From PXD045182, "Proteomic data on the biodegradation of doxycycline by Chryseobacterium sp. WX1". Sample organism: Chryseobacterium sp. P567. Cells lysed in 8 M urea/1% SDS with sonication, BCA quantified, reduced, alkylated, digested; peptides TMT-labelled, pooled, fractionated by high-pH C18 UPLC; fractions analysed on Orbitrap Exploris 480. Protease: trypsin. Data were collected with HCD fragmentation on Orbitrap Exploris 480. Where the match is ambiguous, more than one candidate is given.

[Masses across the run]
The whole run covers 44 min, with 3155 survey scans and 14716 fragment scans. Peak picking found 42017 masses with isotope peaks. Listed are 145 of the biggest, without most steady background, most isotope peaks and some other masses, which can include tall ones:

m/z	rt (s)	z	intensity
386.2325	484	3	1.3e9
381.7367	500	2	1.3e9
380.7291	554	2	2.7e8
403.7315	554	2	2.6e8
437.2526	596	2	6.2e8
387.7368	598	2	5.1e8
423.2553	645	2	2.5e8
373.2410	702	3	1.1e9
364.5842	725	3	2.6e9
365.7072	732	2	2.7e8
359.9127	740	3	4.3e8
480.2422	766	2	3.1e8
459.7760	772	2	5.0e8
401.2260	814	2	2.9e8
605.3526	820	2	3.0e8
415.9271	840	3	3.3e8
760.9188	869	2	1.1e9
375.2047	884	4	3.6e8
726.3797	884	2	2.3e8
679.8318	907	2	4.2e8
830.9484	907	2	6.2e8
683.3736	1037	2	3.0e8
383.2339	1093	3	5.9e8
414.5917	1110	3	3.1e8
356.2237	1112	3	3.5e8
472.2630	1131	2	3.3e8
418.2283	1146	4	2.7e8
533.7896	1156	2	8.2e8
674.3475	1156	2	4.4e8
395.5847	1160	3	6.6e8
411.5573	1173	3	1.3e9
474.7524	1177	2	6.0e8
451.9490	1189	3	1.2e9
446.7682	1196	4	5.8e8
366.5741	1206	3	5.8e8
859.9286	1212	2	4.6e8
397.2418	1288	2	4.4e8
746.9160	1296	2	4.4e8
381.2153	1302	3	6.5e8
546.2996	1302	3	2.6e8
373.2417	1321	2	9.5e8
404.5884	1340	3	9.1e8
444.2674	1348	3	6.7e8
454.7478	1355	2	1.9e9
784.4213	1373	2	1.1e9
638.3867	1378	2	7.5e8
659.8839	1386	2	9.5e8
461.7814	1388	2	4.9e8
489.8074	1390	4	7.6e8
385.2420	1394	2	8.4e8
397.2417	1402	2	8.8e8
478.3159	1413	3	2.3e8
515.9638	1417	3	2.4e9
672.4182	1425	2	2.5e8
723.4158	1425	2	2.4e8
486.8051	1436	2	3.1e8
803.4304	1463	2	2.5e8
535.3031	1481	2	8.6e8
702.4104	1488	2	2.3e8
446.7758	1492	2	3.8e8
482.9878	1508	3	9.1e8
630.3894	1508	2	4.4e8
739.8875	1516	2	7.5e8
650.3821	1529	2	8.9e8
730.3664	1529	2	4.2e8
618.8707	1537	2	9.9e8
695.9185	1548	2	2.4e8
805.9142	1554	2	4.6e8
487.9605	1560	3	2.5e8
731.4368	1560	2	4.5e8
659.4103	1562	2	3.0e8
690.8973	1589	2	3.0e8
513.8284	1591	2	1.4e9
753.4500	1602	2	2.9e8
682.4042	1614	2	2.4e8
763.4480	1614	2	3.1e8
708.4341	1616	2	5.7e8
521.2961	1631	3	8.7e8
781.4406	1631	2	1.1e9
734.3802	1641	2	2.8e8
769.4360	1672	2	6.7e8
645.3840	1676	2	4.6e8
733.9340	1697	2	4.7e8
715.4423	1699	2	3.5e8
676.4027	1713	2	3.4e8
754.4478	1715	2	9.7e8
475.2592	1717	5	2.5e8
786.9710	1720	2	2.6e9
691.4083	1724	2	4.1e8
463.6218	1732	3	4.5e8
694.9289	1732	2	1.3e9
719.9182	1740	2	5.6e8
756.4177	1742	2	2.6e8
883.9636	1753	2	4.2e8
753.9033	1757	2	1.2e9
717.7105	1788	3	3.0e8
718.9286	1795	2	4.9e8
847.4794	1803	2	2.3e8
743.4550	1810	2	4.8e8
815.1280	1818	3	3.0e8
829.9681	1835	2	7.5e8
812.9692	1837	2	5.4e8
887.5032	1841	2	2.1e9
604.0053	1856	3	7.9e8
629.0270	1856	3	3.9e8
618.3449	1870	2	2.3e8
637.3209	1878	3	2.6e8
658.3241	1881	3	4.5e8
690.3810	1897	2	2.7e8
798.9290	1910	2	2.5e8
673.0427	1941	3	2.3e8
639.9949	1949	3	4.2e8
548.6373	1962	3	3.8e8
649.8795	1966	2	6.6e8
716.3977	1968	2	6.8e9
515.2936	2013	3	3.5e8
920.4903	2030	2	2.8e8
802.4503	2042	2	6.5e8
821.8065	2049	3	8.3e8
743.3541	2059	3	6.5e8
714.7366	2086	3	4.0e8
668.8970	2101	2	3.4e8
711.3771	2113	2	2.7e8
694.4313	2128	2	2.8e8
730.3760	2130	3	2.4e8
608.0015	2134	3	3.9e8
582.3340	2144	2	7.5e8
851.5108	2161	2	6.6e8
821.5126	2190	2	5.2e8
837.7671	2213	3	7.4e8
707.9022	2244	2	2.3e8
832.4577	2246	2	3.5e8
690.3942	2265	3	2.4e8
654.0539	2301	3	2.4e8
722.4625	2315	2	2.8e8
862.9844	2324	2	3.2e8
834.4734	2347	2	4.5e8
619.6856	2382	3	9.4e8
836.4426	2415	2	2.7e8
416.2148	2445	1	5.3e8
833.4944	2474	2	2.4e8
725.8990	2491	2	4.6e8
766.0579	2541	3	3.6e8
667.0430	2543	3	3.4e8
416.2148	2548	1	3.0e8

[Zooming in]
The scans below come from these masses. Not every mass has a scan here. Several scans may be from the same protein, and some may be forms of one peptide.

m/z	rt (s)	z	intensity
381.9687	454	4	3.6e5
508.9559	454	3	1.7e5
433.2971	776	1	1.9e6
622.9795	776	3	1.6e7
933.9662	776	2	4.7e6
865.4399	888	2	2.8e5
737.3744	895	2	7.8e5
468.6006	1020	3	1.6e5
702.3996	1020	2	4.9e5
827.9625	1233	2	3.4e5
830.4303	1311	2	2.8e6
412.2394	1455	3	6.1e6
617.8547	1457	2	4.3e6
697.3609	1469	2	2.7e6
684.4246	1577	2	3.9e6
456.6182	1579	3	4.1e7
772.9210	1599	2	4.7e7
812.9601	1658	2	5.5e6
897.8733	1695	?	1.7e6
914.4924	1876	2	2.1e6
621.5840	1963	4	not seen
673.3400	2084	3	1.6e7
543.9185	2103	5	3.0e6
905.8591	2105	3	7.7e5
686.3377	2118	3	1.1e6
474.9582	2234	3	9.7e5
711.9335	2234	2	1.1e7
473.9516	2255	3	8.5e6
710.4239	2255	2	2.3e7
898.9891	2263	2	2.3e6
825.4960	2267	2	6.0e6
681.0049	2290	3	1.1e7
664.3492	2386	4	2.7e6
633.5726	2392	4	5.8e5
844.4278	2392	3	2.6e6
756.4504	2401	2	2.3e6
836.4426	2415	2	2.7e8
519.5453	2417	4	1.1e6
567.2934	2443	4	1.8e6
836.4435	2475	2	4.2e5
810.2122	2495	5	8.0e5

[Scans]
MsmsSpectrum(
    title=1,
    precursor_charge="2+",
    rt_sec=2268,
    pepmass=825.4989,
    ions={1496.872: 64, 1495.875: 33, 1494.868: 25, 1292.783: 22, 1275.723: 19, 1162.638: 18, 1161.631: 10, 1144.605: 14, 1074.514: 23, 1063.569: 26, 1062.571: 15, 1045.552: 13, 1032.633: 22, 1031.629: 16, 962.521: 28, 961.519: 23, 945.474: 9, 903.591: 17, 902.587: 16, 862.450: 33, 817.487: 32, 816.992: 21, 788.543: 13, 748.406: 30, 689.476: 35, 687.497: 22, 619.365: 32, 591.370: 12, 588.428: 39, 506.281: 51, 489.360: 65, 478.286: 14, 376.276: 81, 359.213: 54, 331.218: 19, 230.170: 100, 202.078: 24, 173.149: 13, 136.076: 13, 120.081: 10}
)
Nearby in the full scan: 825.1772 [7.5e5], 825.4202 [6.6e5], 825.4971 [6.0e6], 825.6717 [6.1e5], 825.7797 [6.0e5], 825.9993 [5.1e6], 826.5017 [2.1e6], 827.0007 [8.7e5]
Rank 1: [TMT6plex]-EFIENVTVLK[TMT6plex]
Match confidence: 99%
Identified fragments: 376.276 y1+, 489.360 y2+, 588.428 y3+, 689.476 y4+, 788.543 y5+, 902.587 y6+, 1031.629 y7+, 359.213 b1+, 506.281 b2+, 619.365 b3+, 748.406 b4+, 862.450 b5+, 961.519 b6+, 1062.571 b7+, 1161.631 b8+, 1144.605 b8-NH3+, 331.218 a1+, 478.286 a2+, 591.370 a3+, 816.992 p-NH3++, 120.081 immonium F, 230.170 whole tag, 817.487 p-NH3++ M+1, 903.591 y6+ M+1

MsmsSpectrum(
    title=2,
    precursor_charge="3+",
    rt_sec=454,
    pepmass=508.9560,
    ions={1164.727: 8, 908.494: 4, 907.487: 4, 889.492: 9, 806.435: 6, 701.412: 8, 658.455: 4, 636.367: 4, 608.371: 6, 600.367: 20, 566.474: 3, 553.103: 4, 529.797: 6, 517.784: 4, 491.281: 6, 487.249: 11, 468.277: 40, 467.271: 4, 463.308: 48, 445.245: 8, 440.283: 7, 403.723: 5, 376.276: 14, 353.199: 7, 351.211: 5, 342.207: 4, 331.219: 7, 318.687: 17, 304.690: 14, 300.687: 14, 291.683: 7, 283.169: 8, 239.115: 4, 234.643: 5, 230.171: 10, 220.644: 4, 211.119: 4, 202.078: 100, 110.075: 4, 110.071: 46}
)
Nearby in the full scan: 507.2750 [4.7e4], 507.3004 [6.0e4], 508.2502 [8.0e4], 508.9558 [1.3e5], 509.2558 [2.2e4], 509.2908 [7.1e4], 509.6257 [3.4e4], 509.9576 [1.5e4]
Rank 1: [TMT6plex]-THPASTTHSK[TMT6plex]
Match confidence: 99%
Identified fragments: 376.276 y1+, 463.308 y2+, 600.367 y3+, 300.687 y3++, 701.412 y4+, 351.211 y4++, 889.492 y6+, 331.219 b1+, 468.277 b2+, 234.643 b2++, 283.169 b3++, 636.367 b4+, 318.687 b4++, 291.683 y3-H2O++, 342.207 y4-H2O++, 353.199 b5-H2O++, 806.435 b6-H2O+, 403.723 b6-H2O++, 907.487 b7-H2O+, 440.283 a2+, 608.371 a4+, 211.119 internal TH-CO, 239.115 internal TH, 110.071 immonium H, 230.171 whole tag, 908.494 b7-H2O+ M+1

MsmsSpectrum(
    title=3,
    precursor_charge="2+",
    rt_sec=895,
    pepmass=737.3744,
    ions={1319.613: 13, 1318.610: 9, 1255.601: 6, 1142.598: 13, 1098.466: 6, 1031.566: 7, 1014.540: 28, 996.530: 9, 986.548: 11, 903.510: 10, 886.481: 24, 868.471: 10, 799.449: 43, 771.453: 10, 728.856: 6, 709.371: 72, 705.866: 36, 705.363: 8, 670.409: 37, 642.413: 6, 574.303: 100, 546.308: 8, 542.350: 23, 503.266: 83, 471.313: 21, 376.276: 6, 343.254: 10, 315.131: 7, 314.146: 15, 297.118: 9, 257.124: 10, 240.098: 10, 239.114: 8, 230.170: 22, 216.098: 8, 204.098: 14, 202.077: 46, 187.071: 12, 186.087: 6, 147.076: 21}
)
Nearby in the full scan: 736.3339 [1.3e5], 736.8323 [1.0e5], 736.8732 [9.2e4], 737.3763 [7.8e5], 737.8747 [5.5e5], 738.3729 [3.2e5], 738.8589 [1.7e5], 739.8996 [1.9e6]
Rank 1: [TMT6plex]-LQAQESQQQGQ
Match confidence: 90%
Identified fragments: 147.076 y1+, 204.098 y2+, 343.254 b1+, 471.313 b2+, 542.350 b3+, 670.409 b4+, 799.449 b5+, 886.481 b6+, 1014.540 b7+, 1142.598 b8+, 186.087 y2-H2O+, 187.071 y2-NH3+, 314.146 y3-H2O+, 315.131 y3-NH3+, 868.471 b6-H2O+, 996.530 b7-H2O+, 642.413 a4+, 771.453 a5+, 986.548 a7+, 230.170 whole tag

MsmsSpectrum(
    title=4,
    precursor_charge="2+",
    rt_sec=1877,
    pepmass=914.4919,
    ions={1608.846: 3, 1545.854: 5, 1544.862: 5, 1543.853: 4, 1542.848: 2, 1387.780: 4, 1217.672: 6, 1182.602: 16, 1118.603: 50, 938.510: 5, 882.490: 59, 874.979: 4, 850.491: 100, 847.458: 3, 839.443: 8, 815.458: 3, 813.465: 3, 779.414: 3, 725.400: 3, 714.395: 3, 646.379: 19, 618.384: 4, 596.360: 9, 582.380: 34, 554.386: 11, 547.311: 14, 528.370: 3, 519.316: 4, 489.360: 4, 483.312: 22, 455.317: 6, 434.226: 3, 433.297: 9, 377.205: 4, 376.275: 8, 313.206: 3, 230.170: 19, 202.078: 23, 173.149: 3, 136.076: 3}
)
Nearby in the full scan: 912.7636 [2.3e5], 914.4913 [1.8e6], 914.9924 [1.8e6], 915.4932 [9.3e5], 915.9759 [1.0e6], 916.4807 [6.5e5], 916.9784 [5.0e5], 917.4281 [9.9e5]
Rank 1: [TMT6plex]-M[Oxidation]GLVPM[Oxidation]VNEYGK[TMT6plex]
Match confidence: 99%
Identified fragments: 376.275 y1+, 433.297 y2+, 596.360 y3+, 725.400 y4+, 839.443 y5+, 938.510 y6+, 1182.602 y8+, 377.205 b1+, 434.226 b2+, 547.311 b3+, 646.379 b4+, 1118.603 y8-CH4SO+, 1217.672 y9-CH4SO+, 1387.780 y11-CH4SO+, 483.312 b3-CH4SO+, 582.380 b4-CH4SO+, 519.316 a3+, 618.384 a4+, 882.490 p-CH4SO++, 136.076 immonium Y, 230.170 whole tag

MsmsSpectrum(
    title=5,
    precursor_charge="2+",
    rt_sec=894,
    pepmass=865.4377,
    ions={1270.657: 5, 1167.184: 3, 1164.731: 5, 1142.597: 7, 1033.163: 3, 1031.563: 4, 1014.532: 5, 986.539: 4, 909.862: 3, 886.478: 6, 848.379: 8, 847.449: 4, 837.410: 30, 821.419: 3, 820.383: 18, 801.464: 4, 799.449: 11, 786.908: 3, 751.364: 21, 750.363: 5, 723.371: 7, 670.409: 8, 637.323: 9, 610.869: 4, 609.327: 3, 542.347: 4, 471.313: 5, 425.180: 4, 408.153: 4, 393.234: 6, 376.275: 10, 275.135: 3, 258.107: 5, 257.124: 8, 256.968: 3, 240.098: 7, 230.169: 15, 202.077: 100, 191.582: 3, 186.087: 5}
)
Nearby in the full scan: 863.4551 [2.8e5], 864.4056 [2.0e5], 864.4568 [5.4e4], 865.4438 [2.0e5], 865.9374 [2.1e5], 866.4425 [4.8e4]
Relative to scan 3, the neutral mass is about 256.13 Da heavier. Recurring here: scan 3's b2+, b3+, b4+, b5+, b6+, b7+ and b8+.
Rank 1: [TMT6plex]-LQAQESQQQGQQQ
Match confidence: 99%
Identified fragments: 275.135 y2+, 471.313 b2+, 542.347 b3+, 670.409 b4+, 799.449 b5+, 886.478 b6+, 1014.532 b7+, 1142.597 b8+, 1270.657 b9+, 257.124 y2-H2O+, 258.107 y2-NH3+, 986.539 a7+, 230.169 whole tag

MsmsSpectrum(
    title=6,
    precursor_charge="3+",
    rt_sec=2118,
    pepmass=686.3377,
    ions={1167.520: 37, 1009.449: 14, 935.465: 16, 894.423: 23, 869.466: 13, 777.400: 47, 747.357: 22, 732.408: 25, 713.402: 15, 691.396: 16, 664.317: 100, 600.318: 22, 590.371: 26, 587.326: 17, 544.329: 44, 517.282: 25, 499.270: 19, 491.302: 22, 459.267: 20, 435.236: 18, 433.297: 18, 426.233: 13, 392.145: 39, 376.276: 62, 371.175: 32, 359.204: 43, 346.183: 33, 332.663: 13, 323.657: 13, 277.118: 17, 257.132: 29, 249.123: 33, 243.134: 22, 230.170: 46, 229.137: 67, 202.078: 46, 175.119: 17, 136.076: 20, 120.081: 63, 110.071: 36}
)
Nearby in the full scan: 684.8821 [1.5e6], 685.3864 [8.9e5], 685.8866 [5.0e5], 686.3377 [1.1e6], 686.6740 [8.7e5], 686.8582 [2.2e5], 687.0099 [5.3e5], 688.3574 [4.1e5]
Rank 1: [TMT6plex]-ADTM[Oxidation]ILGTDFC[Carbamidomethyl]QLGGGR
Match confidence: 99%
Identified fragments: 175.119 y1+, 346.183 y4+, 459.267 y5+, 587.326 y6+, 747.357 y7+, 894.423 y8+, 1009.449 y9+, 1167.520 y11+, 517.282 b3+, 664.317 b4+, 777.400 b5+, 499.270 b3-H2O+, 600.318 b4-CH4SO+, 713.402 b5-CH4SO+, 120.081 immonium F, 230.170 whole tag

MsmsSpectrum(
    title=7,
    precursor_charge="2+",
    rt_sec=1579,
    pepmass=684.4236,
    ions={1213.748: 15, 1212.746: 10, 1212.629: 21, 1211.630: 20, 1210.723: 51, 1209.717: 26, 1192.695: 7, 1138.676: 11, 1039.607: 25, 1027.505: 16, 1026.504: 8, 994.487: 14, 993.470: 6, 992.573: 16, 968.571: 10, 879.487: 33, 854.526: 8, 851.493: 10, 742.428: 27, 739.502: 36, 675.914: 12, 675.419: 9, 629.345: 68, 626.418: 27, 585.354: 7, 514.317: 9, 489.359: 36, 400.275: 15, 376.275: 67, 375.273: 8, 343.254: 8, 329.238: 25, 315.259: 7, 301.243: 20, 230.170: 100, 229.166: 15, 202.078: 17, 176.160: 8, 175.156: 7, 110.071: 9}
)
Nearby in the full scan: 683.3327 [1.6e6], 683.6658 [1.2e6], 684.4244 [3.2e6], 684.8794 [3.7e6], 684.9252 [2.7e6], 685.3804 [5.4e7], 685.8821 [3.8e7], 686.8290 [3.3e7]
Rank 1: [TMT6plex]-VANDLHLK[TMT6plex]
Match confidence: 99%
Identified fragments: 376.275 y1+, 489.359 y2+, 626.418 y3+, 739.502 y4+, 854.526 y5+, 968.571 y6+, 1039.607 y7+, 329.238 b1+, 400.275 b2+, 514.317 b3+, 629.345 b4+, 742.428 b5+, 879.487 b6+, 992.573 b7+, 301.243 a1+, 851.493 a6+, 675.419 p-H2O++, 675.914 p-NH3++, 110.071 immonium H, 230.170 whole tag

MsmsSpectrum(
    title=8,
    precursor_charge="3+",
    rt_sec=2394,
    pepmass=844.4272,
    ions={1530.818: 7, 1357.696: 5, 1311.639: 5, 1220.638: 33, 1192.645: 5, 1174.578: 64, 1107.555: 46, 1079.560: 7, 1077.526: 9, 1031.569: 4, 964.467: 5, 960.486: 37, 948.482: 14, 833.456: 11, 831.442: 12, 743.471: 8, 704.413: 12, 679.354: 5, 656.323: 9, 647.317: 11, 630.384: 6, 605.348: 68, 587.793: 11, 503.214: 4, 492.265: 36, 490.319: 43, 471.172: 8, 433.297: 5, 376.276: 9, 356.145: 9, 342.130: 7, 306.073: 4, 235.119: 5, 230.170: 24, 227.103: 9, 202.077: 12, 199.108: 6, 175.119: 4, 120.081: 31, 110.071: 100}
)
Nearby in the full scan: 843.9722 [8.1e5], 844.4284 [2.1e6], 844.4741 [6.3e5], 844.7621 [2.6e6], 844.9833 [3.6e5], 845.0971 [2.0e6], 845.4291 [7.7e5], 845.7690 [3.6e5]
Rank 1: [TMT6plex]-FDIPEEFIHPEDDIDGGK[TMT6plex]
Match confidence: 99%
Identified fragments: 376.276 y1+, 433.297 y2+, 490.319 y3+, 833.456 y6+, 948.482 y7+, 1077.526 y8+, 1174.578 y9+, 587.793 y9++, 1311.639 y10+, 656.323 y10++, 492.265 b2+, 605.348 b3+, 831.442 b5+, 960.486 b6+, 1107.555 b7+, 1220.638 b8+, 1357.696 b9+, 679.354 b9++, 647.317 y10-H2O++, 1079.560 a7+, 1192.645 a8+, 199.108 internal PE-CO, 227.103 internal PE, 235.119 internal HP, 342.130 internal PED, 356.145 internal PEE, 503.214 internal PEEF, 110.071 immonium H, 120.081 immonium F, 230.170 whole tag

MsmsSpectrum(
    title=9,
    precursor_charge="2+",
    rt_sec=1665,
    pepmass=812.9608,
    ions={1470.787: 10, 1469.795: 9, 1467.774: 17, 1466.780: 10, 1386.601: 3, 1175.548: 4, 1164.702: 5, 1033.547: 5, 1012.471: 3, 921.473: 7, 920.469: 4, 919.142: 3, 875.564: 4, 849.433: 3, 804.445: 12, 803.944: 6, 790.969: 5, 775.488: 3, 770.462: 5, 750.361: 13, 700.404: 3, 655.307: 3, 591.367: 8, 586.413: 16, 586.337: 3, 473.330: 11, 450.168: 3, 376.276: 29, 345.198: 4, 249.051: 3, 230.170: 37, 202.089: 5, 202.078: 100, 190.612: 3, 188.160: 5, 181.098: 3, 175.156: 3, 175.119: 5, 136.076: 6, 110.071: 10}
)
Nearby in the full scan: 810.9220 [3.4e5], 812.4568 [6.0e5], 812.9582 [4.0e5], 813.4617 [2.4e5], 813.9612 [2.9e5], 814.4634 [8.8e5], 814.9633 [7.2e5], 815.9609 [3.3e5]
Rank 1: [TMT6plex]-GFNSDVAISQK[TMT6plex] isolated at M+1
Match confidence: 99%
Identified fragments: 376.276 y1+, 591.367 y3+, 775.488 y5+, 750.361 b5+, 849.433 b6+, 920.469 b7+, 1033.547 b8+, 803.944 p-NH3++, 230.170 whole tag, 804.445 p-NH3++ M+1, 921.473 b7+ M+1

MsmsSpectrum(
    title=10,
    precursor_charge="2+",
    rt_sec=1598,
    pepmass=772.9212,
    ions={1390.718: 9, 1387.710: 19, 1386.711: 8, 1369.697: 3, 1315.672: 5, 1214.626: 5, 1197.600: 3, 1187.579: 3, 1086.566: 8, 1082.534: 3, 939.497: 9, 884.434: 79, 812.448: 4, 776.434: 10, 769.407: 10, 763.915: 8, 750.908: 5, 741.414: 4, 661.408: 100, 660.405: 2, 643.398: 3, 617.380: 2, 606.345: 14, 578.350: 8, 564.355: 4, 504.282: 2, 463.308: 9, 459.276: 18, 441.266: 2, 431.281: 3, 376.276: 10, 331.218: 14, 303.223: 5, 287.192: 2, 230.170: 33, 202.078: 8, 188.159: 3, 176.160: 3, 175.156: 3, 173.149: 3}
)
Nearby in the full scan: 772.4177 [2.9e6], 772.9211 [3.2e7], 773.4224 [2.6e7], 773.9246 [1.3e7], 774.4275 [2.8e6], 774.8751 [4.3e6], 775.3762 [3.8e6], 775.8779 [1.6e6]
Rank 1: [TMT6plex]-TQFYDPTSK[TMT6plex]
Match confidence: 99%
Identified fragments: 376.276 y1+, 463.308 y2+, 564.355 y3+, 661.408 y4+, 776.434 y5+, 939.497 y6+, 1086.566 y7+, 1214.626 y8+, 331.218 b1+, 459.276 b2+, 606.345 b3+, 769.407 b4+, 884.434 b5+, 1082.534 b7+, 643.398 y4-H2O+, 1197.600 y8-NH3+, 441.266 b2-H2O+, 303.223 a1+, 431.281 a2+, 578.350 a3+, 741.414 a4+, 763.915 p-H2O++, 230.170 whole tag

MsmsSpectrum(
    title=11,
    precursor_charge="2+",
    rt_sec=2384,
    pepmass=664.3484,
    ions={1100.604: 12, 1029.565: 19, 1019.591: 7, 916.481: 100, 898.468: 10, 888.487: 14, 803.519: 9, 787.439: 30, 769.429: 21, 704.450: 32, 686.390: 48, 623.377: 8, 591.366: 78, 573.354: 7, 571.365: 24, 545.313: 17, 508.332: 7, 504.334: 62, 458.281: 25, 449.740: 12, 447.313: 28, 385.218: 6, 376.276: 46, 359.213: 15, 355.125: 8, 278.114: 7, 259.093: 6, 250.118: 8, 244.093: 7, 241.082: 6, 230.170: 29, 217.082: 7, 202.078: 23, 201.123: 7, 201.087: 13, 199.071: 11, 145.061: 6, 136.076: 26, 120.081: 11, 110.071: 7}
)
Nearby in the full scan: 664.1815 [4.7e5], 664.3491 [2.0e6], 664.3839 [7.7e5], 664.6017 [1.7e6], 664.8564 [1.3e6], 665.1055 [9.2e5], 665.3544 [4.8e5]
Rank 1: no peptide assigned

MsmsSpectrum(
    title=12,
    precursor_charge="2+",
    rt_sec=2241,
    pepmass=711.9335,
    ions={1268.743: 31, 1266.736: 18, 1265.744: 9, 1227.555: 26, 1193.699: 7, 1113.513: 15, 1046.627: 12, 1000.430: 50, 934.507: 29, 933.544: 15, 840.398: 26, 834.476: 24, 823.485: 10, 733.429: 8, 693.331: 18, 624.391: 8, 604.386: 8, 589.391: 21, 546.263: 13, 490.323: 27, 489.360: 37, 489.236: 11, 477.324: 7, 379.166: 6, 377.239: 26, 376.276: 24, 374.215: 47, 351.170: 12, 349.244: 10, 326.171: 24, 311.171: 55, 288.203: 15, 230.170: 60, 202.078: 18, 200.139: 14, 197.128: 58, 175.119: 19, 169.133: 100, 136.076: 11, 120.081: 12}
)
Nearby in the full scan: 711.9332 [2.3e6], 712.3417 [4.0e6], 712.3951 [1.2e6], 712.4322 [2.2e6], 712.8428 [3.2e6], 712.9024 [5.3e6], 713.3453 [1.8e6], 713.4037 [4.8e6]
Rank 1: [TMT6plex]-FLVTEDLK[TMT6plex]
Match confidence: 99%
Identified fragments: 376.276 y1+, 489.360 y2+, 604.386 y3+, 733.429 y4+, 834.476 y5+, 933.544 y6+, 1046.627 y7+, 377.239 b1+, 490.323 b2+, 589.391 b3+, 934.507 b6+, 349.244 a1+, 120.081 immonium F, 230.170 whole tag

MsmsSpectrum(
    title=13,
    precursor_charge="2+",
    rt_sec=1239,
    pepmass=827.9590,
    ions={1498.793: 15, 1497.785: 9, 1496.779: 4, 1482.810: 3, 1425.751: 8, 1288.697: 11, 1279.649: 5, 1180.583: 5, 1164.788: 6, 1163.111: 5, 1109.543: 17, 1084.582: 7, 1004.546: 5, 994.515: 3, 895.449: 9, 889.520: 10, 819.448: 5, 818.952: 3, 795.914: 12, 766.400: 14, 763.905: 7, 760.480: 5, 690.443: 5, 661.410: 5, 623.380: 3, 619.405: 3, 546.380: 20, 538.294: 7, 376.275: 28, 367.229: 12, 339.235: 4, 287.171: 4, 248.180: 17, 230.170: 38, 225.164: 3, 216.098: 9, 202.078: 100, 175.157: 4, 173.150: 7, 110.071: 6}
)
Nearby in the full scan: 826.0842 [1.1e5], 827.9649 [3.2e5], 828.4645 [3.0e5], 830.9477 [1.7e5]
Rank 1: [TMT6plex]-HGNIN[Deamidated]EVDAVK[TMT6plex]
Match confidence: 99%
Identified fragments: 376.275 y1+, 546.380 y3+, 661.410 y4+, 760.480 y5+, 889.520 y6+, 1004.546 y7+, 1288.697 y10+, 367.229 b1+, 538.294 b3+, 766.400 b5+, 895.449 b6+, 994.515 b7+, 1109.543 b8+, 1180.583 b9+, 1279.649 b10+, 339.235 a1+, 818.952 p-H2O++, 819.448 p-NH3++, 110.071 immonium H, 230.170 whole tag

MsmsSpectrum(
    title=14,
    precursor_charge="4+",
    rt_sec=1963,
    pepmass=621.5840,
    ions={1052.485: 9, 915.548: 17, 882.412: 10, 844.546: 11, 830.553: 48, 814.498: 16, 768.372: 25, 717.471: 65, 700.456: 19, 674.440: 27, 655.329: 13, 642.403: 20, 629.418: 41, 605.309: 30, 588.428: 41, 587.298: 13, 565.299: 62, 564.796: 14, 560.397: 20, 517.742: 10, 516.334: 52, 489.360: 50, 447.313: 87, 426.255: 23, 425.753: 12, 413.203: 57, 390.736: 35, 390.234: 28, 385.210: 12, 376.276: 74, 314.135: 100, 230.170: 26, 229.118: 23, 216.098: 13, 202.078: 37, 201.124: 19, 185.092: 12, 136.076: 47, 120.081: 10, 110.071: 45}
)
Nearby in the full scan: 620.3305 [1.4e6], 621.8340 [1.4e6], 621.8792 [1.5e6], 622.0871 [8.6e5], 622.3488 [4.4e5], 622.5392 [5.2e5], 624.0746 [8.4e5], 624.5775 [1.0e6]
Rank 1: [TMT6plex]-SNSSYNTSVLDNQGLNIAK[TMT6plex]
Match confidence: 60%
Alternatives: [TMT6plex]-SNSSYNTSVLDNQGLNLAK[TMT6plex] - 30%
I/L variants: identical fragment masses.
Identified fragments (top candidate): 376.276 y1+, 447.313 y2+, 560.397 y3+, 674.440 y4+, 844.546 y6+, 605.309 b4+, 768.372 b5+, 882.412 b6+, 587.298 b4-H2O+, 1052.485 b8-H2O+, 136.076 immonium Y, 230.170 whole tag

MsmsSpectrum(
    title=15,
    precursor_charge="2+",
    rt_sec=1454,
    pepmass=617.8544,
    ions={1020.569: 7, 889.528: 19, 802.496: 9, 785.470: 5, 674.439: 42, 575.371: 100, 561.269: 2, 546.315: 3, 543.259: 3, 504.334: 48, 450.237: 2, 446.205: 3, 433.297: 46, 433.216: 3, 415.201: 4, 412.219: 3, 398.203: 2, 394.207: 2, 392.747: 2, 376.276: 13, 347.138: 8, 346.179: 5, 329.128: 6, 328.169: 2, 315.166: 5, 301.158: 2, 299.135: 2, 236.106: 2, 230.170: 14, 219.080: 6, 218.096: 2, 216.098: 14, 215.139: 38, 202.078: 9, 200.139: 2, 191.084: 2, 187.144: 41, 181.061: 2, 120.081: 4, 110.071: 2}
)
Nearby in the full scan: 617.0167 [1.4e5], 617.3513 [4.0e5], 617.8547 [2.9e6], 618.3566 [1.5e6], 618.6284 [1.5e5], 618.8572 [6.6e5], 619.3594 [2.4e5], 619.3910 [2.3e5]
Rank 1: TLMSQVAAGK[TMT6plex]
Match confidence: 99%
Identified fragments: 376.276 y1+, 433.297 y2+, 504.334 y3+, 575.371 y4+, 674.439 y5+, 802.496 y6+, 889.528 y7+, 1020.569 y8+, 215.139 b2+, 346.179 b3+, 433.216 b4+, 561.269 b5+, 785.470 y6-NH3+, 328.169 b3-H2O+, 415.201 b4-H2O+, 543.259 b5-H2O+, 187.144 a2+, 191.084 internal MS-CO, 216.098 internal SQ, 219.080 internal MS, 315.166 internal SQV, 329.128 internal MSQ-H2O, 347.138 internal MSQ, 446.205 internal MSQV, 230.170 whole tag

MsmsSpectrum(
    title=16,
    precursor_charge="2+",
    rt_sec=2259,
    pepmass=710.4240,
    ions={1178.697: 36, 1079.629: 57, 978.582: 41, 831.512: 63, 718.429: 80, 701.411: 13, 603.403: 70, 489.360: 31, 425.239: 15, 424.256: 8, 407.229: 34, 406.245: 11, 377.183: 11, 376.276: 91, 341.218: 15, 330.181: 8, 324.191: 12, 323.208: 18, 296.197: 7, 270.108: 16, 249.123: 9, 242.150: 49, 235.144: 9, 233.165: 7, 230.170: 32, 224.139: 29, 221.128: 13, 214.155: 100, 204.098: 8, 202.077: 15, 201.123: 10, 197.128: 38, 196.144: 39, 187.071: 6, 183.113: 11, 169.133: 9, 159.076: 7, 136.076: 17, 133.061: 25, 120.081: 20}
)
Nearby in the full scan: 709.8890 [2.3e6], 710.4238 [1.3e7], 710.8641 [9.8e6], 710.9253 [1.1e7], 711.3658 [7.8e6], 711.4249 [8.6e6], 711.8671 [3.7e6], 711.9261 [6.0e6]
Rank 1: QIVTFLDNIK[TMT6plex]
Match confidence: 99%
Identified fragments: 376.276 y1+, 489.360 y2+, 603.403 y3+, 718.429 y4+, 831.512 y5+, 978.582 y6+, 1079.629 y7+, 1178.697 y8+, 242.150 b2+, 341.218 b3+, 224.139 b2-H2O+, 323.208 b3-H2O+, 324.191 b3-NH3+, 424.256 b4-H2O+, 425.239 b4-NH3+, 214.155 a2+, 183.113 internal VT-H2O, 201.123 internal VT, 221.128 internal TF-CO, 249.123 internal TF, 120.081 immonium F, 230.170 whole tag

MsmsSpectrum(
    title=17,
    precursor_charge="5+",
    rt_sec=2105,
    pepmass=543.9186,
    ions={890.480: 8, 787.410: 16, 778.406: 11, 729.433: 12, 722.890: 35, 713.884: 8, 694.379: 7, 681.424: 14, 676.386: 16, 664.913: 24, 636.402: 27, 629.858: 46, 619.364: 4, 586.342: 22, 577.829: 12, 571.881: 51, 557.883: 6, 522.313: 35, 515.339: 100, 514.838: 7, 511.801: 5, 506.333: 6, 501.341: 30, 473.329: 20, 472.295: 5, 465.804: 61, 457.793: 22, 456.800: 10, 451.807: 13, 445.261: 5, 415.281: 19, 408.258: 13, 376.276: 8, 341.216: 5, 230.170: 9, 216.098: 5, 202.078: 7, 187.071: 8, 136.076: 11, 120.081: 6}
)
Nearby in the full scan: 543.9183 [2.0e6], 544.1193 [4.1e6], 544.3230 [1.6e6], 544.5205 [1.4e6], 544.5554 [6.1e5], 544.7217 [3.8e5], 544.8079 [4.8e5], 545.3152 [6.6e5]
Rank 1: [TMT6plex]-K[TMT6plex]IETVLEGESQEVWRPK[TMT6plex]
Match confidence: 99%
Identified fragments: 376.276 y1+, 473.329 y2+, 408.258 y4++, 457.793 y5++, 522.313 y6++, 586.342 y7++, 629.858 y8++, 694.379 y9++, 722.890 y10++, 787.410 y11++, 415.281 b3++, 465.804 b4++, 515.339 b5++, 571.881 b6++, 636.402 b7++, 664.913 b8++, 729.433 b9++, 577.829 y7-NH3++, 713.884 y10-H2O++, 778.406 y11-H2O++, 456.800 b4-H2O++, 506.333 b5-H2O++, 187.071 internal EG, 216.098 internal SQ, 230.170 whole tag

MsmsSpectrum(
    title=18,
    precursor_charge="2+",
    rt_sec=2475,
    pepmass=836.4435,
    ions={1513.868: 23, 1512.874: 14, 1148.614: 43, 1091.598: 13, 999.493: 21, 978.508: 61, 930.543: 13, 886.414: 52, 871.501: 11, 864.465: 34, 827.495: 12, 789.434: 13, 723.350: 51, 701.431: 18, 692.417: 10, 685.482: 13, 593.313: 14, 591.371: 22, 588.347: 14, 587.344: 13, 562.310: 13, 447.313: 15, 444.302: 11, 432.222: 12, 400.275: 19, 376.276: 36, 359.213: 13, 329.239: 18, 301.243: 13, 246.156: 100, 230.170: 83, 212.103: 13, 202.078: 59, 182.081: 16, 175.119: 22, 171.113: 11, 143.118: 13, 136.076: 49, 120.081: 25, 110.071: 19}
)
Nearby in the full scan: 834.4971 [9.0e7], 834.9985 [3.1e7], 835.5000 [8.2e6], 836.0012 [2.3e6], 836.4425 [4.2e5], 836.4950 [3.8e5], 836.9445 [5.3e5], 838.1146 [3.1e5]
Rank 1: [TMT6plex]-TLFTGDNIGLQTY
Match confidence: 99%
Identified fragments: 182.081 y1+, 444.302 b2+, 591.371 b3+, 692.417 b4+, 864.465 b6+, 978.508 b7+, 1091.598 b8+, 1148.614 b9+, 120.081 immonium F, 136.076 immonium Y, 230.170 whole tag

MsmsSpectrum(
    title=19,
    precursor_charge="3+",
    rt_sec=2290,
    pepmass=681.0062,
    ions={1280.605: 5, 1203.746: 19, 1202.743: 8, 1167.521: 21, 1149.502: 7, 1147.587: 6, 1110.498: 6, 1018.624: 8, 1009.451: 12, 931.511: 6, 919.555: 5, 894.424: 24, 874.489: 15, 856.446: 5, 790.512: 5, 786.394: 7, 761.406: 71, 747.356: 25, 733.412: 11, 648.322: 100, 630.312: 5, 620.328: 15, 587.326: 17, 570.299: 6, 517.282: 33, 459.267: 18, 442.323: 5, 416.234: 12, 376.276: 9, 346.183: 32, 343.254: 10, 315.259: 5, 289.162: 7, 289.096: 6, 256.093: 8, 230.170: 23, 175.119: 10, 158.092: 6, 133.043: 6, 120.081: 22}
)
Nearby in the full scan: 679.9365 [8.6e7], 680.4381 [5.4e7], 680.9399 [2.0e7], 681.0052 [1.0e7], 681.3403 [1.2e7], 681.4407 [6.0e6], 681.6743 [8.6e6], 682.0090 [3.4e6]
Compared with scan 6, the neutral mass is about 15.99 Da lighter. The peaks in common include that scan's y1+, y4+, y5+, y6+, y7+, y8+, y9+ and y11+. Moved by the same mass: that scan's b4+ to 648.322, b5+ to 761.406.
Rank 1: [TMT6plex]-ADTMILGTDFC[Carbamidomethyl]QLGGGR
Match confidence: 99%
Identified fragments: 175.119 y1+, 289.162 y3+, 346.183 y4+, 459.267 y5+, 587.326 y6+, 747.356 y7+, 894.424 y8+, 1009.451 y9+, 1110.498 y10+, 1167.521 y11+, 1280.605 y12+, 416.234 b2+, 517.282 b3+, 648.322 b4+, 761.406 b5+, 874.489 b6+, 931.511 b7+, 1147.587 b9+, 158.092 y1-NH3+, 570.299 y6-NH3+, 1149.502 y11-H2O+, 630.312 b4-H2O+, 620.328 a4+, 733.412 a5+, 289.096 internal C[Carbamidomethyl]Q, 120.081 immonium F, 133.043 immonium C(cam), 230.170 whole tag

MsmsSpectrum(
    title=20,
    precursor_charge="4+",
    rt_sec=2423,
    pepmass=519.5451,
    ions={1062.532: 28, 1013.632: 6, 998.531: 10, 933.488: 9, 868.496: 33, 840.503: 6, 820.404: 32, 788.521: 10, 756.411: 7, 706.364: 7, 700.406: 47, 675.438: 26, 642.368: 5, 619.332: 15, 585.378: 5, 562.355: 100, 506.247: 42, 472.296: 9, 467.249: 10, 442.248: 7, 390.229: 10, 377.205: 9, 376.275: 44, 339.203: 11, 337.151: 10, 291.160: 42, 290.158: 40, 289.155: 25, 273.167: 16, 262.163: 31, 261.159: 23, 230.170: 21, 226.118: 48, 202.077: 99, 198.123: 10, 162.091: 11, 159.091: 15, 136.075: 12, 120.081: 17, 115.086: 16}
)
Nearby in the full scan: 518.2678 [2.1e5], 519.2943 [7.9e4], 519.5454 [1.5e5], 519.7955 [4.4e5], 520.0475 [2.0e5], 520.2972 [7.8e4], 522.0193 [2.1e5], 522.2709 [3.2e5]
Rank 1: [TMT6plex]-M[Oxidation]ELSNIEPQIIWK[TMT6plex]
Match confidence: 99%
Identified fragments: 376.275 y1+, 562.355 y2+, 675.438 y3+, 788.521 y4+, 1013.632 y6+, 377.205 b1+, 506.247 b2+, 619.332 b3+, 706.364 b4+, 820.404 b5+, 933.488 b6+, 1062.532 b7+, 273.167 y2-NH3++, 442.248 b2-CH4SO+, 642.368 b4-CH4SO+, 756.411 b5-CH4SO+, 998.531 b7-CH4SO+, 339.203 internal PQI, 159.091 immonium W, 230.170 whole tag

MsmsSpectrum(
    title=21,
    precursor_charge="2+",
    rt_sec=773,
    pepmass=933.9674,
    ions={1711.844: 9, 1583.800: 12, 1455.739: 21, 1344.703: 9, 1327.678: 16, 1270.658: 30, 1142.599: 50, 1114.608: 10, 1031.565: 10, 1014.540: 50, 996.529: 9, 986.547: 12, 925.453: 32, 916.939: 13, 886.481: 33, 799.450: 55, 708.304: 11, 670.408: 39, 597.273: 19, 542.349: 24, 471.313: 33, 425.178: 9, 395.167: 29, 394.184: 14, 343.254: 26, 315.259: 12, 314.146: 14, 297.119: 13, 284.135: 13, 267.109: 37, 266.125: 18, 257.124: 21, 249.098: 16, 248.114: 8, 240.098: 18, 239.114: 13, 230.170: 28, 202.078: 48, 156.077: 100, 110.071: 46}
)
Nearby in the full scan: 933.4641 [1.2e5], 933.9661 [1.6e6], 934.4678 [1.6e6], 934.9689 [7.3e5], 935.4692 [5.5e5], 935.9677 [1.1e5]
Compared with scan 5, this peptide measures about 137.06 Da heavier. Shared peaks include scan 5's b2+, b3+, b4+, b5+, b6+, b7+, b8+ and b9+.
Rank 1: [TMT6plex]-LQAQESQQQGQQQH
Match confidence: 99%
Identified fragments: 156.077 y1+, 284.135 y2+, 597.273 y5+, 343.254 b1+, 471.313 b2+, 542.349 b3+, 670.408 b4+, 799.450 b5+, 886.481 b6+, 1014.540 b7+, 1142.599 b8+, 1270.658 b9+, 1327.678 b10+, 1455.739 b11+, 1583.800 b12+, 1711.844 b13+, 266.125 y2-H2O+, 267.109 y2-NH3+, 394.184 y3-H2O+, 395.167 y3-NH3+, 708.304 y6-NH3+, 996.529 b7-H2O+, 315.259 a1+, 986.547 a7+, 1114.608 a8+, 925.453 p-NH3++, 257.124 internal QQ, 314.146 internal QQG, 110.071 immonium H, 230.170 whole tag

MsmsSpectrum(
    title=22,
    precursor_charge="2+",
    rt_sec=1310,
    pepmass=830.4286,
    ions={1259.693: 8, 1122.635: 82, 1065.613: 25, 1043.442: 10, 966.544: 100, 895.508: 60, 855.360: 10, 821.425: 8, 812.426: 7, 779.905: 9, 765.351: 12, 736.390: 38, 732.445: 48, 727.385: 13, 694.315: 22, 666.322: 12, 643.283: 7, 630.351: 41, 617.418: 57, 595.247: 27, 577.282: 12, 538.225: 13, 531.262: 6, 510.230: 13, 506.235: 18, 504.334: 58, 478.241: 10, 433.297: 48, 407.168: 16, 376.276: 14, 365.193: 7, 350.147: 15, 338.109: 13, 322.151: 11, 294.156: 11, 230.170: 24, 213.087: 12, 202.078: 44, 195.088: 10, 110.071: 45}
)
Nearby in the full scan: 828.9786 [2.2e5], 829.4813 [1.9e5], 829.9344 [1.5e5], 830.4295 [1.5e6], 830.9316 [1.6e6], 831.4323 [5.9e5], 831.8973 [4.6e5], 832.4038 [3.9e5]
Rank 1: TSPDHGVAYDIAGK[TMT6plex]
Match confidence: 99%
Identified fragments: 376.276 y1+, 433.297 y2+, 504.334 y3+, 617.418 y4+, 732.445 y5+, 895.508 y6+, 966.544 y7+, 1065.613 y8+, 1122.635 y9+, 1259.693 y10+, 630.351 y10++, 736.390 y12++, 779.905 y13++, 538.225 b5+, 595.247 b6+, 694.315 b7+, 765.351 b8+, 1043.442 b10+, 727.385 y12-H2O++, 510.230 a5+, 666.322 a7+, 821.425 p-H2O++, 195.088 internal HG, 213.087 internal PD, 294.156 internal HGV, 350.147 internal PDH, 365.193 internal HGVA, 407.168 internal PDHG, 506.235 internal PDHGV, 110.071 immonium H, 230.170 whole tag

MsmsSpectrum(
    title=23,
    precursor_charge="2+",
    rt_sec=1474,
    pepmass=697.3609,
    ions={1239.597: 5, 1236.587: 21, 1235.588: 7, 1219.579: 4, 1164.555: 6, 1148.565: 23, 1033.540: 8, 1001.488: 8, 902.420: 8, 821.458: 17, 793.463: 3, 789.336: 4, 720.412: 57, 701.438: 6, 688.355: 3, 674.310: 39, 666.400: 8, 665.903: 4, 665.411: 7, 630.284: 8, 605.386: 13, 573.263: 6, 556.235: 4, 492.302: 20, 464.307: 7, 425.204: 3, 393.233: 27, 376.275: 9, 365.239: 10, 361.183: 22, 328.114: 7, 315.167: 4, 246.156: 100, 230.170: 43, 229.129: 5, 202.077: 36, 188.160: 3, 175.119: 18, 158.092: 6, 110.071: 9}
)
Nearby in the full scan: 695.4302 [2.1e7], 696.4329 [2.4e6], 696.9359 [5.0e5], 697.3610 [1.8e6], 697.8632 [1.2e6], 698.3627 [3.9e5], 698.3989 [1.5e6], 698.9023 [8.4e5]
Rank 1: [TMT6plex]-YVLESPDDAR
Match confidence: 99%
Identified fragments: 175.119 y1+, 246.156 y2+, 361.183 y3+, 573.263 y5+, 789.336 y7+, 902.420 y8+, 1001.488 y9+, 393.233 b1+, 492.302 b2+, 605.386 b3+, 821.458 b5+, 1033.540 b7+, 1148.565 b8+, 158.092 y1-NH3+, 229.129 y2-NH3+, 556.235 y5-NH3+, 365.239 a1+, 464.307 a2+, 793.463 a5+, 688.355 p-H2O++, 328.114 internal PDD, 230.170 whole tag

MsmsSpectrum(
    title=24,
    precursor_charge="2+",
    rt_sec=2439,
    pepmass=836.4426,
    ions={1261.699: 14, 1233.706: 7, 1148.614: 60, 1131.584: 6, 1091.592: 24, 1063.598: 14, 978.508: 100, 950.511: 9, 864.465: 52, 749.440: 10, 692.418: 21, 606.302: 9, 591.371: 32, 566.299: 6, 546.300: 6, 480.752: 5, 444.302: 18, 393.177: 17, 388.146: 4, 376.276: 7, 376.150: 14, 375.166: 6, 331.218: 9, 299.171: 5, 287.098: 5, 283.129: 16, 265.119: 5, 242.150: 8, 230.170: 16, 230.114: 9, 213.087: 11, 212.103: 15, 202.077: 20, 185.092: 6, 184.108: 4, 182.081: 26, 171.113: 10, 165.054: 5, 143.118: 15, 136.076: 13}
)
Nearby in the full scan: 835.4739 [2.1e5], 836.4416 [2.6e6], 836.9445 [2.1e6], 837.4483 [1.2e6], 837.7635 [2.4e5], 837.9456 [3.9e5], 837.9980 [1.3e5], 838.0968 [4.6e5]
The same precursor as scan 18. Recurring here: that scan's b2+, b3+, b4+, b6+, b7+, b8+, b9+ and y1+.
Rank 1: [TMT6plex]-TLFTGDNIGLQTY
Match confidence: 99%
Identified fragments: 182.081 y1+, 283.129 y2+, 331.218 b1+, 444.302 b2+, 591.371 b3+, 692.418 b4+, 749.440 b5+, 864.465 b6+, 978.508 b7+, 1091.592 b8+, 1148.614 b9+, 1261.699 b10+, 265.119 y2-H2O+, 393.177 y3-H2O+, 1131.584 b9-NH3+, 950.511 a7+, 1063.598 a8+, 1233.706 a10+, 143.118 internal IG-CO, 171.113 internal IG, 212.103 internal QT-H2O, 230.114 internal QT, 242.150 internal LQ, 287.098 internal GDN, 299.171 internal GLQ, 388.146 internal TGDN, 136.076 immonium Y, 230.170 whole tag

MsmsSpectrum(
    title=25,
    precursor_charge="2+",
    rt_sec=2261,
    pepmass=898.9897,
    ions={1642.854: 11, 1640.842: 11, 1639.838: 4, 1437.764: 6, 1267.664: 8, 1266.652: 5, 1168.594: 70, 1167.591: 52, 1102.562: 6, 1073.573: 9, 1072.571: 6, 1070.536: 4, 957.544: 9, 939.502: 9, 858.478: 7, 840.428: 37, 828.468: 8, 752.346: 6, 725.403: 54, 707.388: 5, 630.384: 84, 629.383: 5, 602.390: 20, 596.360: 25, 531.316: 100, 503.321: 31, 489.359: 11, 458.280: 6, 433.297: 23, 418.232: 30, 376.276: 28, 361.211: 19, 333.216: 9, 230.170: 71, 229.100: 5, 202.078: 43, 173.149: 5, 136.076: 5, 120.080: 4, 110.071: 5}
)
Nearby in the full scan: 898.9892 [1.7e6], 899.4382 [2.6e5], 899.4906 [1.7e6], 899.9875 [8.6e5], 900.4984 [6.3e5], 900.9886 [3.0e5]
Relative to scan 4, this peptide measures about 31.00 Da lighter. Shared peaks include that scan's y1+, y2+, y3+ and y4+.
Rank 1: [TMT6plex]-MGLVPMVN[Deamidated]EYGK[TMT6plex]
Match confidence: 99%
Identified fragments: 376.276 y1+, 433.297 y2+, 596.360 y3+, 725.403 y4+, 840.428 y5+, 939.502 y6+, 1070.536 y7+, 1167.591 y8+, 1266.652 y9+, 361.211 b1+, 418.232 b2+, 531.316 b3+, 630.384 b4+, 858.478 b6+, 957.544 b7+, 1072.571 b8+, 707.388 y4-H2O+, 333.216 a1+, 503.321 a3+, 602.390 a4+, 229.100 internal PM, 136.076 immonium Y, 230.170 whole tag, 1168.594 y8+ M+1

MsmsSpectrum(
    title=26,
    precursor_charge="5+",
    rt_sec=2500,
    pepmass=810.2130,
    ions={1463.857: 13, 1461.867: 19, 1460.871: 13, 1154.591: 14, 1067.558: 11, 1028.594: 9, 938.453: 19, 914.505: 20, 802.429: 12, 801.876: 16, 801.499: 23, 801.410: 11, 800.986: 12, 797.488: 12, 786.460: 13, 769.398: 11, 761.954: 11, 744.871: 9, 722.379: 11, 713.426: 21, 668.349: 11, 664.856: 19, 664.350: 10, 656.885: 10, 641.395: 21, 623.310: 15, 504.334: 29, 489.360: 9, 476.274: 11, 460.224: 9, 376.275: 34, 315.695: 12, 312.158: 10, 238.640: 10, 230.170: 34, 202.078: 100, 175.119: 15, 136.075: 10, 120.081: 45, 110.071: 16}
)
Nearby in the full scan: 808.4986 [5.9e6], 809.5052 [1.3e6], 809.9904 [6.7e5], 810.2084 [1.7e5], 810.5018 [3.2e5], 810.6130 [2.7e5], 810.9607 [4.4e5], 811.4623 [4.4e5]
Rank 1: [TMT6plex]-VM[Oxidation]M[Oxidation]VTDFANLDK[TMT6plex]PDDVVDLFHSANLTGGELHR
Match confidence: 90%
Identified fragments: 175.119 y1+, 668.349 y6+, 769.398 y7+, 1067.558 y10+, 1154.591 y11+, 476.274 b2+, 623.310 b3+, 722.379 b4+, 938.453 b6+, 110.071 immonium H, 120.081 immonium F, 230.170 whole tag

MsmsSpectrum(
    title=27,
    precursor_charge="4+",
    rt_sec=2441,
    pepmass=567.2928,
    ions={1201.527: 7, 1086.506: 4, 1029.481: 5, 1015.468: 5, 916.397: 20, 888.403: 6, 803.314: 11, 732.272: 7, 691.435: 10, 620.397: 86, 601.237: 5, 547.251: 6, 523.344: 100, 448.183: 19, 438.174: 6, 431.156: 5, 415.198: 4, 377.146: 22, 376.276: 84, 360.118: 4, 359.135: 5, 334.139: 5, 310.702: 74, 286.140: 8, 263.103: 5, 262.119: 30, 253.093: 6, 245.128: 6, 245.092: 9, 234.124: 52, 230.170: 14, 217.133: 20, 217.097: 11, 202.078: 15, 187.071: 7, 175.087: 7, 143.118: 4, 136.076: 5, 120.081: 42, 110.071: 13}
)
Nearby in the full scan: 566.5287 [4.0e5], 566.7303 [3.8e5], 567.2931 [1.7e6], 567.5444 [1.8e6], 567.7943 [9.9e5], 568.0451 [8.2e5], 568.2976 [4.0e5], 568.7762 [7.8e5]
Rank 1: NFDAVLAMYHDQGLAPFK[TMT6plex]
Match confidence: 90%
Identified fragments: 376.276 y1+, 523.344 y2+, 620.397 y3+, 310.702 y3++, 691.435 y4+, 262.119 b2+, 377.146 b3+, 448.183 b4+, 547.251 b5+, 245.092 b2-NH3+, 359.135 b3-H2O+, 360.118 b3-NH3+, 431.156 b4-NH3+, 234.124 a2+, 187.071 internal DA, 217.133 internal PF-CO, 245.128 internal PF, 253.093 internal HD, 263.103 internal FD, 286.140 internal DAV, 334.139 internal FDA, 438.174 internal HDQG, 110.071 immonium H, 120.081 immonium F, 136.076 immonium Y, 230.170 whole tag

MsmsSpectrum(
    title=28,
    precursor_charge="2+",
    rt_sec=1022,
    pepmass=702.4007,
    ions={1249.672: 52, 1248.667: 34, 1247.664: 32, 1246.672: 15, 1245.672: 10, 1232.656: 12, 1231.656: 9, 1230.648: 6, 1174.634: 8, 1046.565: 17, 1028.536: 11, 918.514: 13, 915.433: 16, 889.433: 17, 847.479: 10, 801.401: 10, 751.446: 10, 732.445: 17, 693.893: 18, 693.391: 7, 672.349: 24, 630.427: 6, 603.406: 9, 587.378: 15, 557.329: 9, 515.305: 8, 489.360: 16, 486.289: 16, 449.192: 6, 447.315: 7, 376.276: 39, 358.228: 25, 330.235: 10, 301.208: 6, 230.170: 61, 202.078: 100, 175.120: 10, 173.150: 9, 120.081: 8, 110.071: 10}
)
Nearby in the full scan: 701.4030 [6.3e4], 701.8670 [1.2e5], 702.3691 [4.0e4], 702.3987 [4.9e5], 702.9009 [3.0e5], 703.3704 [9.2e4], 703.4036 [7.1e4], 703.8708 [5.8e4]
Rank 1: [TMT6plex]-QQADENLK[TMT6plex]
Match confidence: 99%
Identified fragments: 376.276 y1+, 489.360 y2+, 603.406 y3+, 732.445 y4+, 847.479 y5+, 918.514 y6+, 1046.565 y7+, 358.228 b1+, 486.289 b2+, 557.329 b3+, 672.349 b4+, 801.401 b5+, 915.433 b6+, 1028.536 b7+, 330.235 a1+, 693.391 p-H2O++, 693.893 p-NH3++, 230.170 whole tag

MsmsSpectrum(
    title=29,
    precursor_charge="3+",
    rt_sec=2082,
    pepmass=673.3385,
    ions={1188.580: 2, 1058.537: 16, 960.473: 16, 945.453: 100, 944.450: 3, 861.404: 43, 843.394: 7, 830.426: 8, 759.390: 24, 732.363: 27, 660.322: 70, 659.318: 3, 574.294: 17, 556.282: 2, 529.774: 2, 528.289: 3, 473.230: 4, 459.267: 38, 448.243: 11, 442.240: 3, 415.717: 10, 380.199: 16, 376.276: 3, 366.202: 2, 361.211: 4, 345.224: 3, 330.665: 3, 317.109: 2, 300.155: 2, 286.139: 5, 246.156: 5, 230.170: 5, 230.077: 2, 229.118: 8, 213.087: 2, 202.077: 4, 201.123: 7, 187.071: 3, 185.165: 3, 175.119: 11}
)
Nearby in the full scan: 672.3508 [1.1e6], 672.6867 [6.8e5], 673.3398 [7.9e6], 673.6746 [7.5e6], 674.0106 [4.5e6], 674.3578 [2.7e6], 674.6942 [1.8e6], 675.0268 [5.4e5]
Rank 1: [TMT6plex]-MSPDVADLVEASN[Deamidated]NVAR
Match confidence: 99%
Identified fragments: 175.119 y1+, 246.156 y2+, 345.224 y3+, 459.267 y4+, 574.294 y5+, 732.363 y7+, 861.404 y8+, 960.473 y9+, 1188.580 y11+, 361.211 b1+, 448.243 b2+, 660.322 b4+, 759.390 b5+, 830.426 b6+, 945.453 b7+, 1058.537 b8+, 442.240 y4-NH3+, 843.394 y8-H2O+, 187.071 internal AD, 201.123 internal DL-CO, 213.087 internal PD, 229.118 internal DL, 230.077 internal N[Deamidated]N, 286.139 internal DVA, 300.155 internal ADL, 317.109 internal SN[Deamidated]N, 230.170 whole tag

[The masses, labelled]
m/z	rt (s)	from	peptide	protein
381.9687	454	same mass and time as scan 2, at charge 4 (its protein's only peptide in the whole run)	[TMT6plex]-THPASTTHSK[TMT6plex]	metZ (rests on one peptide)
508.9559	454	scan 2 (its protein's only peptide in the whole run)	[TMT6plex]-THPASTTHSK[TMT6plex]	metZ (rests on one peptide)
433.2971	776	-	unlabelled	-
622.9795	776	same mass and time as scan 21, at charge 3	[TMT6plex]-LQAQESQQQGQQQH	Type VI secretion system contractile sheath protein TssC (A0A411DQQ7)
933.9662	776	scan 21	[TMT6plex]-LQAQESQQQGQQQH	Type VI secretion system contractile sheath protein TssC (A0A411DQQ7)
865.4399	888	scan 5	[TMT6plex]-LQAQESQQQGQQQ	Type VI secretion system contractile sheath protein TssC (A0A411DQQ7)
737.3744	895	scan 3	[TMT6plex]-LQAQESQQQGQ	Type VI secretion system contractile sheath protein TssC (A0A411DQQ7)
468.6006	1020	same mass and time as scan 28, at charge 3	[TMT6plex]-QQADENLK[TMT6plex]	Type VI secretion system contractile sheath protein TssC (A0A411DQQ7)
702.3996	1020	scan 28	[TMT6plex]-QQADENLK[TMT6plex]	Type VI secretion system contractile sheath protein TssC (A0A411DQQ7)
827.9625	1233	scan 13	[TMT6plex]-HGNIN[Deamidated]EVDAVK[TMT6plex]	Type VI secretion system contractile sheath protein TssC (A0A411DQQ7)
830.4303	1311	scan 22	TSPDHGVAYDIAGK[TMT6plex]	pdxA
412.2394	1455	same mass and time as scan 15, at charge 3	TLMSQVAAGK[TMT6plex]	Type VI secretion system contractile sheath protein TssC (A0A411DQQ7)
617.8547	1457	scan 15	TLMSQVAAGK[TMT6plex]	Type VI secretion system contractile sheath protein TssC (A0A411DQQ7)
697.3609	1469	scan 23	[TMT6plex]-YVLESPDDAR	DNA polymerase III subunit alpha (A0A411DLM8)
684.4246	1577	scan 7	[TMT6plex]-VANDLHLK[TMT6plex]	ABC transporter permease (A0A411DJ65)
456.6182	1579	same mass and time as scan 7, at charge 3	[TMT6plex]-VANDLHLK[TMT6plex]	ABC transporter permease (A0A411DJ65)
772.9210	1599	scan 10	[TMT6plex]-TQFYDPTSK[TMT6plex]	bshB1
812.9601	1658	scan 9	[TMT6plex]-GFNSDVAISQK[TMT6plex] isolated at M+1	ABC transporter permease (A0A411DJ65)
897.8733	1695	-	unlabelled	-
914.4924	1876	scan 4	[TMT6plex]-M[Oxidation]GLVPM[Oxidation]VNEYGK[TMT6plex]	Type VI secretion system contractile sheath protein TssC (A0A411DQQ7)
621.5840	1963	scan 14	[TMT6plex]-SNSSYNTSVLDNQGLNIAK[TMT6plex] (I or L uncertain)	ABC transporter permease (A0A411DJ65)
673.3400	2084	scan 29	[TMT6plex]-MSPDVADLVEASN[Deamidated]NVAR	Cytosol non-specific dipeptidase (A0A411DQ37)
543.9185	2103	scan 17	[TMT6plex]-K[TMT6plex]IETVLEGESQEVWRPK[TMT6plex]	bshB1
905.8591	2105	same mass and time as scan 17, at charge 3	[TMT6plex]-K[TMT6plex]IETVLEGESQEVWRPK[TMT6plex]	bshB1
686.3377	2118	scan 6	[TMT6plex]-ADTM[Oxidation]ILGTDFC[Carbamidomethyl]QLGGGR	DNA polymerase III subunit alpha (A0A411DLM8)
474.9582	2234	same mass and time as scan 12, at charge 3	[TMT6plex]-FLVTEDLK[TMT6plex]	pdxA
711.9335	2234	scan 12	[TMT6plex]-FLVTEDLK[TMT6plex]	pdxA
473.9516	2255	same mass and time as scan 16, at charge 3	QIVTFLDNIK[TMT6plex]	Type VI secretion system contractile sheath protein TssC (A0A411DQQ7)
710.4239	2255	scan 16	QIVTFLDNIK[TMT6plex]	Type VI secretion system contractile sheath protein TssC (A0A411DQQ7)
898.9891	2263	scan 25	[TMT6plex]-MGLVPMVN[Deamidated]EYGK[TMT6plex]	Type VI secretion system contractile sheath protein TssC (A0A411DQQ7)
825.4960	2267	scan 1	[TMT6plex]-EFIENVTVLK[TMT6plex]	Cytosol non-specific dipeptidase (A0A411DQ37)
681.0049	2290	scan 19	[TMT6plex]-ADTMILGTDFC[Carbamidomethyl]QLGGGR	DNA polymerase III subunit alpha (A0A411DLM8)
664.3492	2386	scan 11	unlabelled	-
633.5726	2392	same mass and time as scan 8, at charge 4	[TMT6plex]-FDIPEEFIHPEDDIDGGK[TMT6plex]	a variant or close relative of DNA polymerase III subunit alpha (A0A411DLM8)
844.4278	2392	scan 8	[TMT6plex]-FDIPEEFIHPEDDIDGGK[TMT6plex]	a variant or close relative of DNA polymerase III subunit alpha (A0A411DLM8)
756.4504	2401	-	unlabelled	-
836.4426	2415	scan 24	[TMT6plex]-TLFTGDNIGLQTY	Type VI secretion system contractile sheath protein TssC (A0A411DQQ7)
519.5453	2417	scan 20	[TMT6plex]-M[Oxidation]ELSNIEPQIIWK[TMT6plex]	Cytosol non-specific dipeptidase (A0A411DQ37)
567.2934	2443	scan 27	NFDAVLAMYHDQGLAPFK[TMT6plex]	pdxA
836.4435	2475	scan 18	[TMT6plex]-TLFTGDNIGLQTY	Type VI secretion system contractile sheath protein TssC (A0A411DQQ7)
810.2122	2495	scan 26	[TMT6plex]-VM[Oxidation]M[Oxidation]VTDFANLDK[TMT6plex]PDDVVDLFHSANLTGGELHR	Type VI secretion system contractile sheath protein TssC (A0A411DQQ7)

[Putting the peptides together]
- Scans 1, 20 and 29: 3 peptides of Cytosol non-specific dipeptidase (EU348_15410, A0A411DQ37, Chryseobacterium indologenes). These scans cover residues 1-13, 270-279 and 329-345 of its 480 residues.
- Scans 3, 4, 5, 13, 15, 16, 18, 21, 24, 25, 26 and 28: 10 peptides of Type VI secretion system contractile sheath protein TssC (EU348_16560, A0A411DQQ7, Chryseobacterium indologenes). These scans cover residues 5-18, 102-109, 210-241, 281-290, 292-302, 316-327, 335-347 and 383-392 of its 453 residues.
- Scans 6, 8, 19 and 23: 3 peptides of DNA polymerase III subunit alpha (EU348_08410, A0A411DLM8, Chryseobacterium indologenes) or of its close relatives.
- Scans 7, 9 and 14: 3 peptides of ABC transporter permease (EU348_04145, A0A411DJ65, Chryseobacterium indologenes). These scans cover residues 72-90 and 149-167 of its 409 residues.
- Scans 10 and 17: 2 peptides of Bacillithiol biosynthesis deacetylase BshB1 (bshB1, A0A411DHX9, Chryseobacterium indologenes). These scans cover residues 130-146 and 181-189 of its 239 residues.
- Scans 12, 22 and 27: 3 peptides of 4-hydroxythreonine-4-phosphate dehydrogenase PdxA (pdxA, A0A411DHW6, Chryseobacterium indologenes). These scans cover residues 155-162, 260-277 and 296-309 of its 363 residues.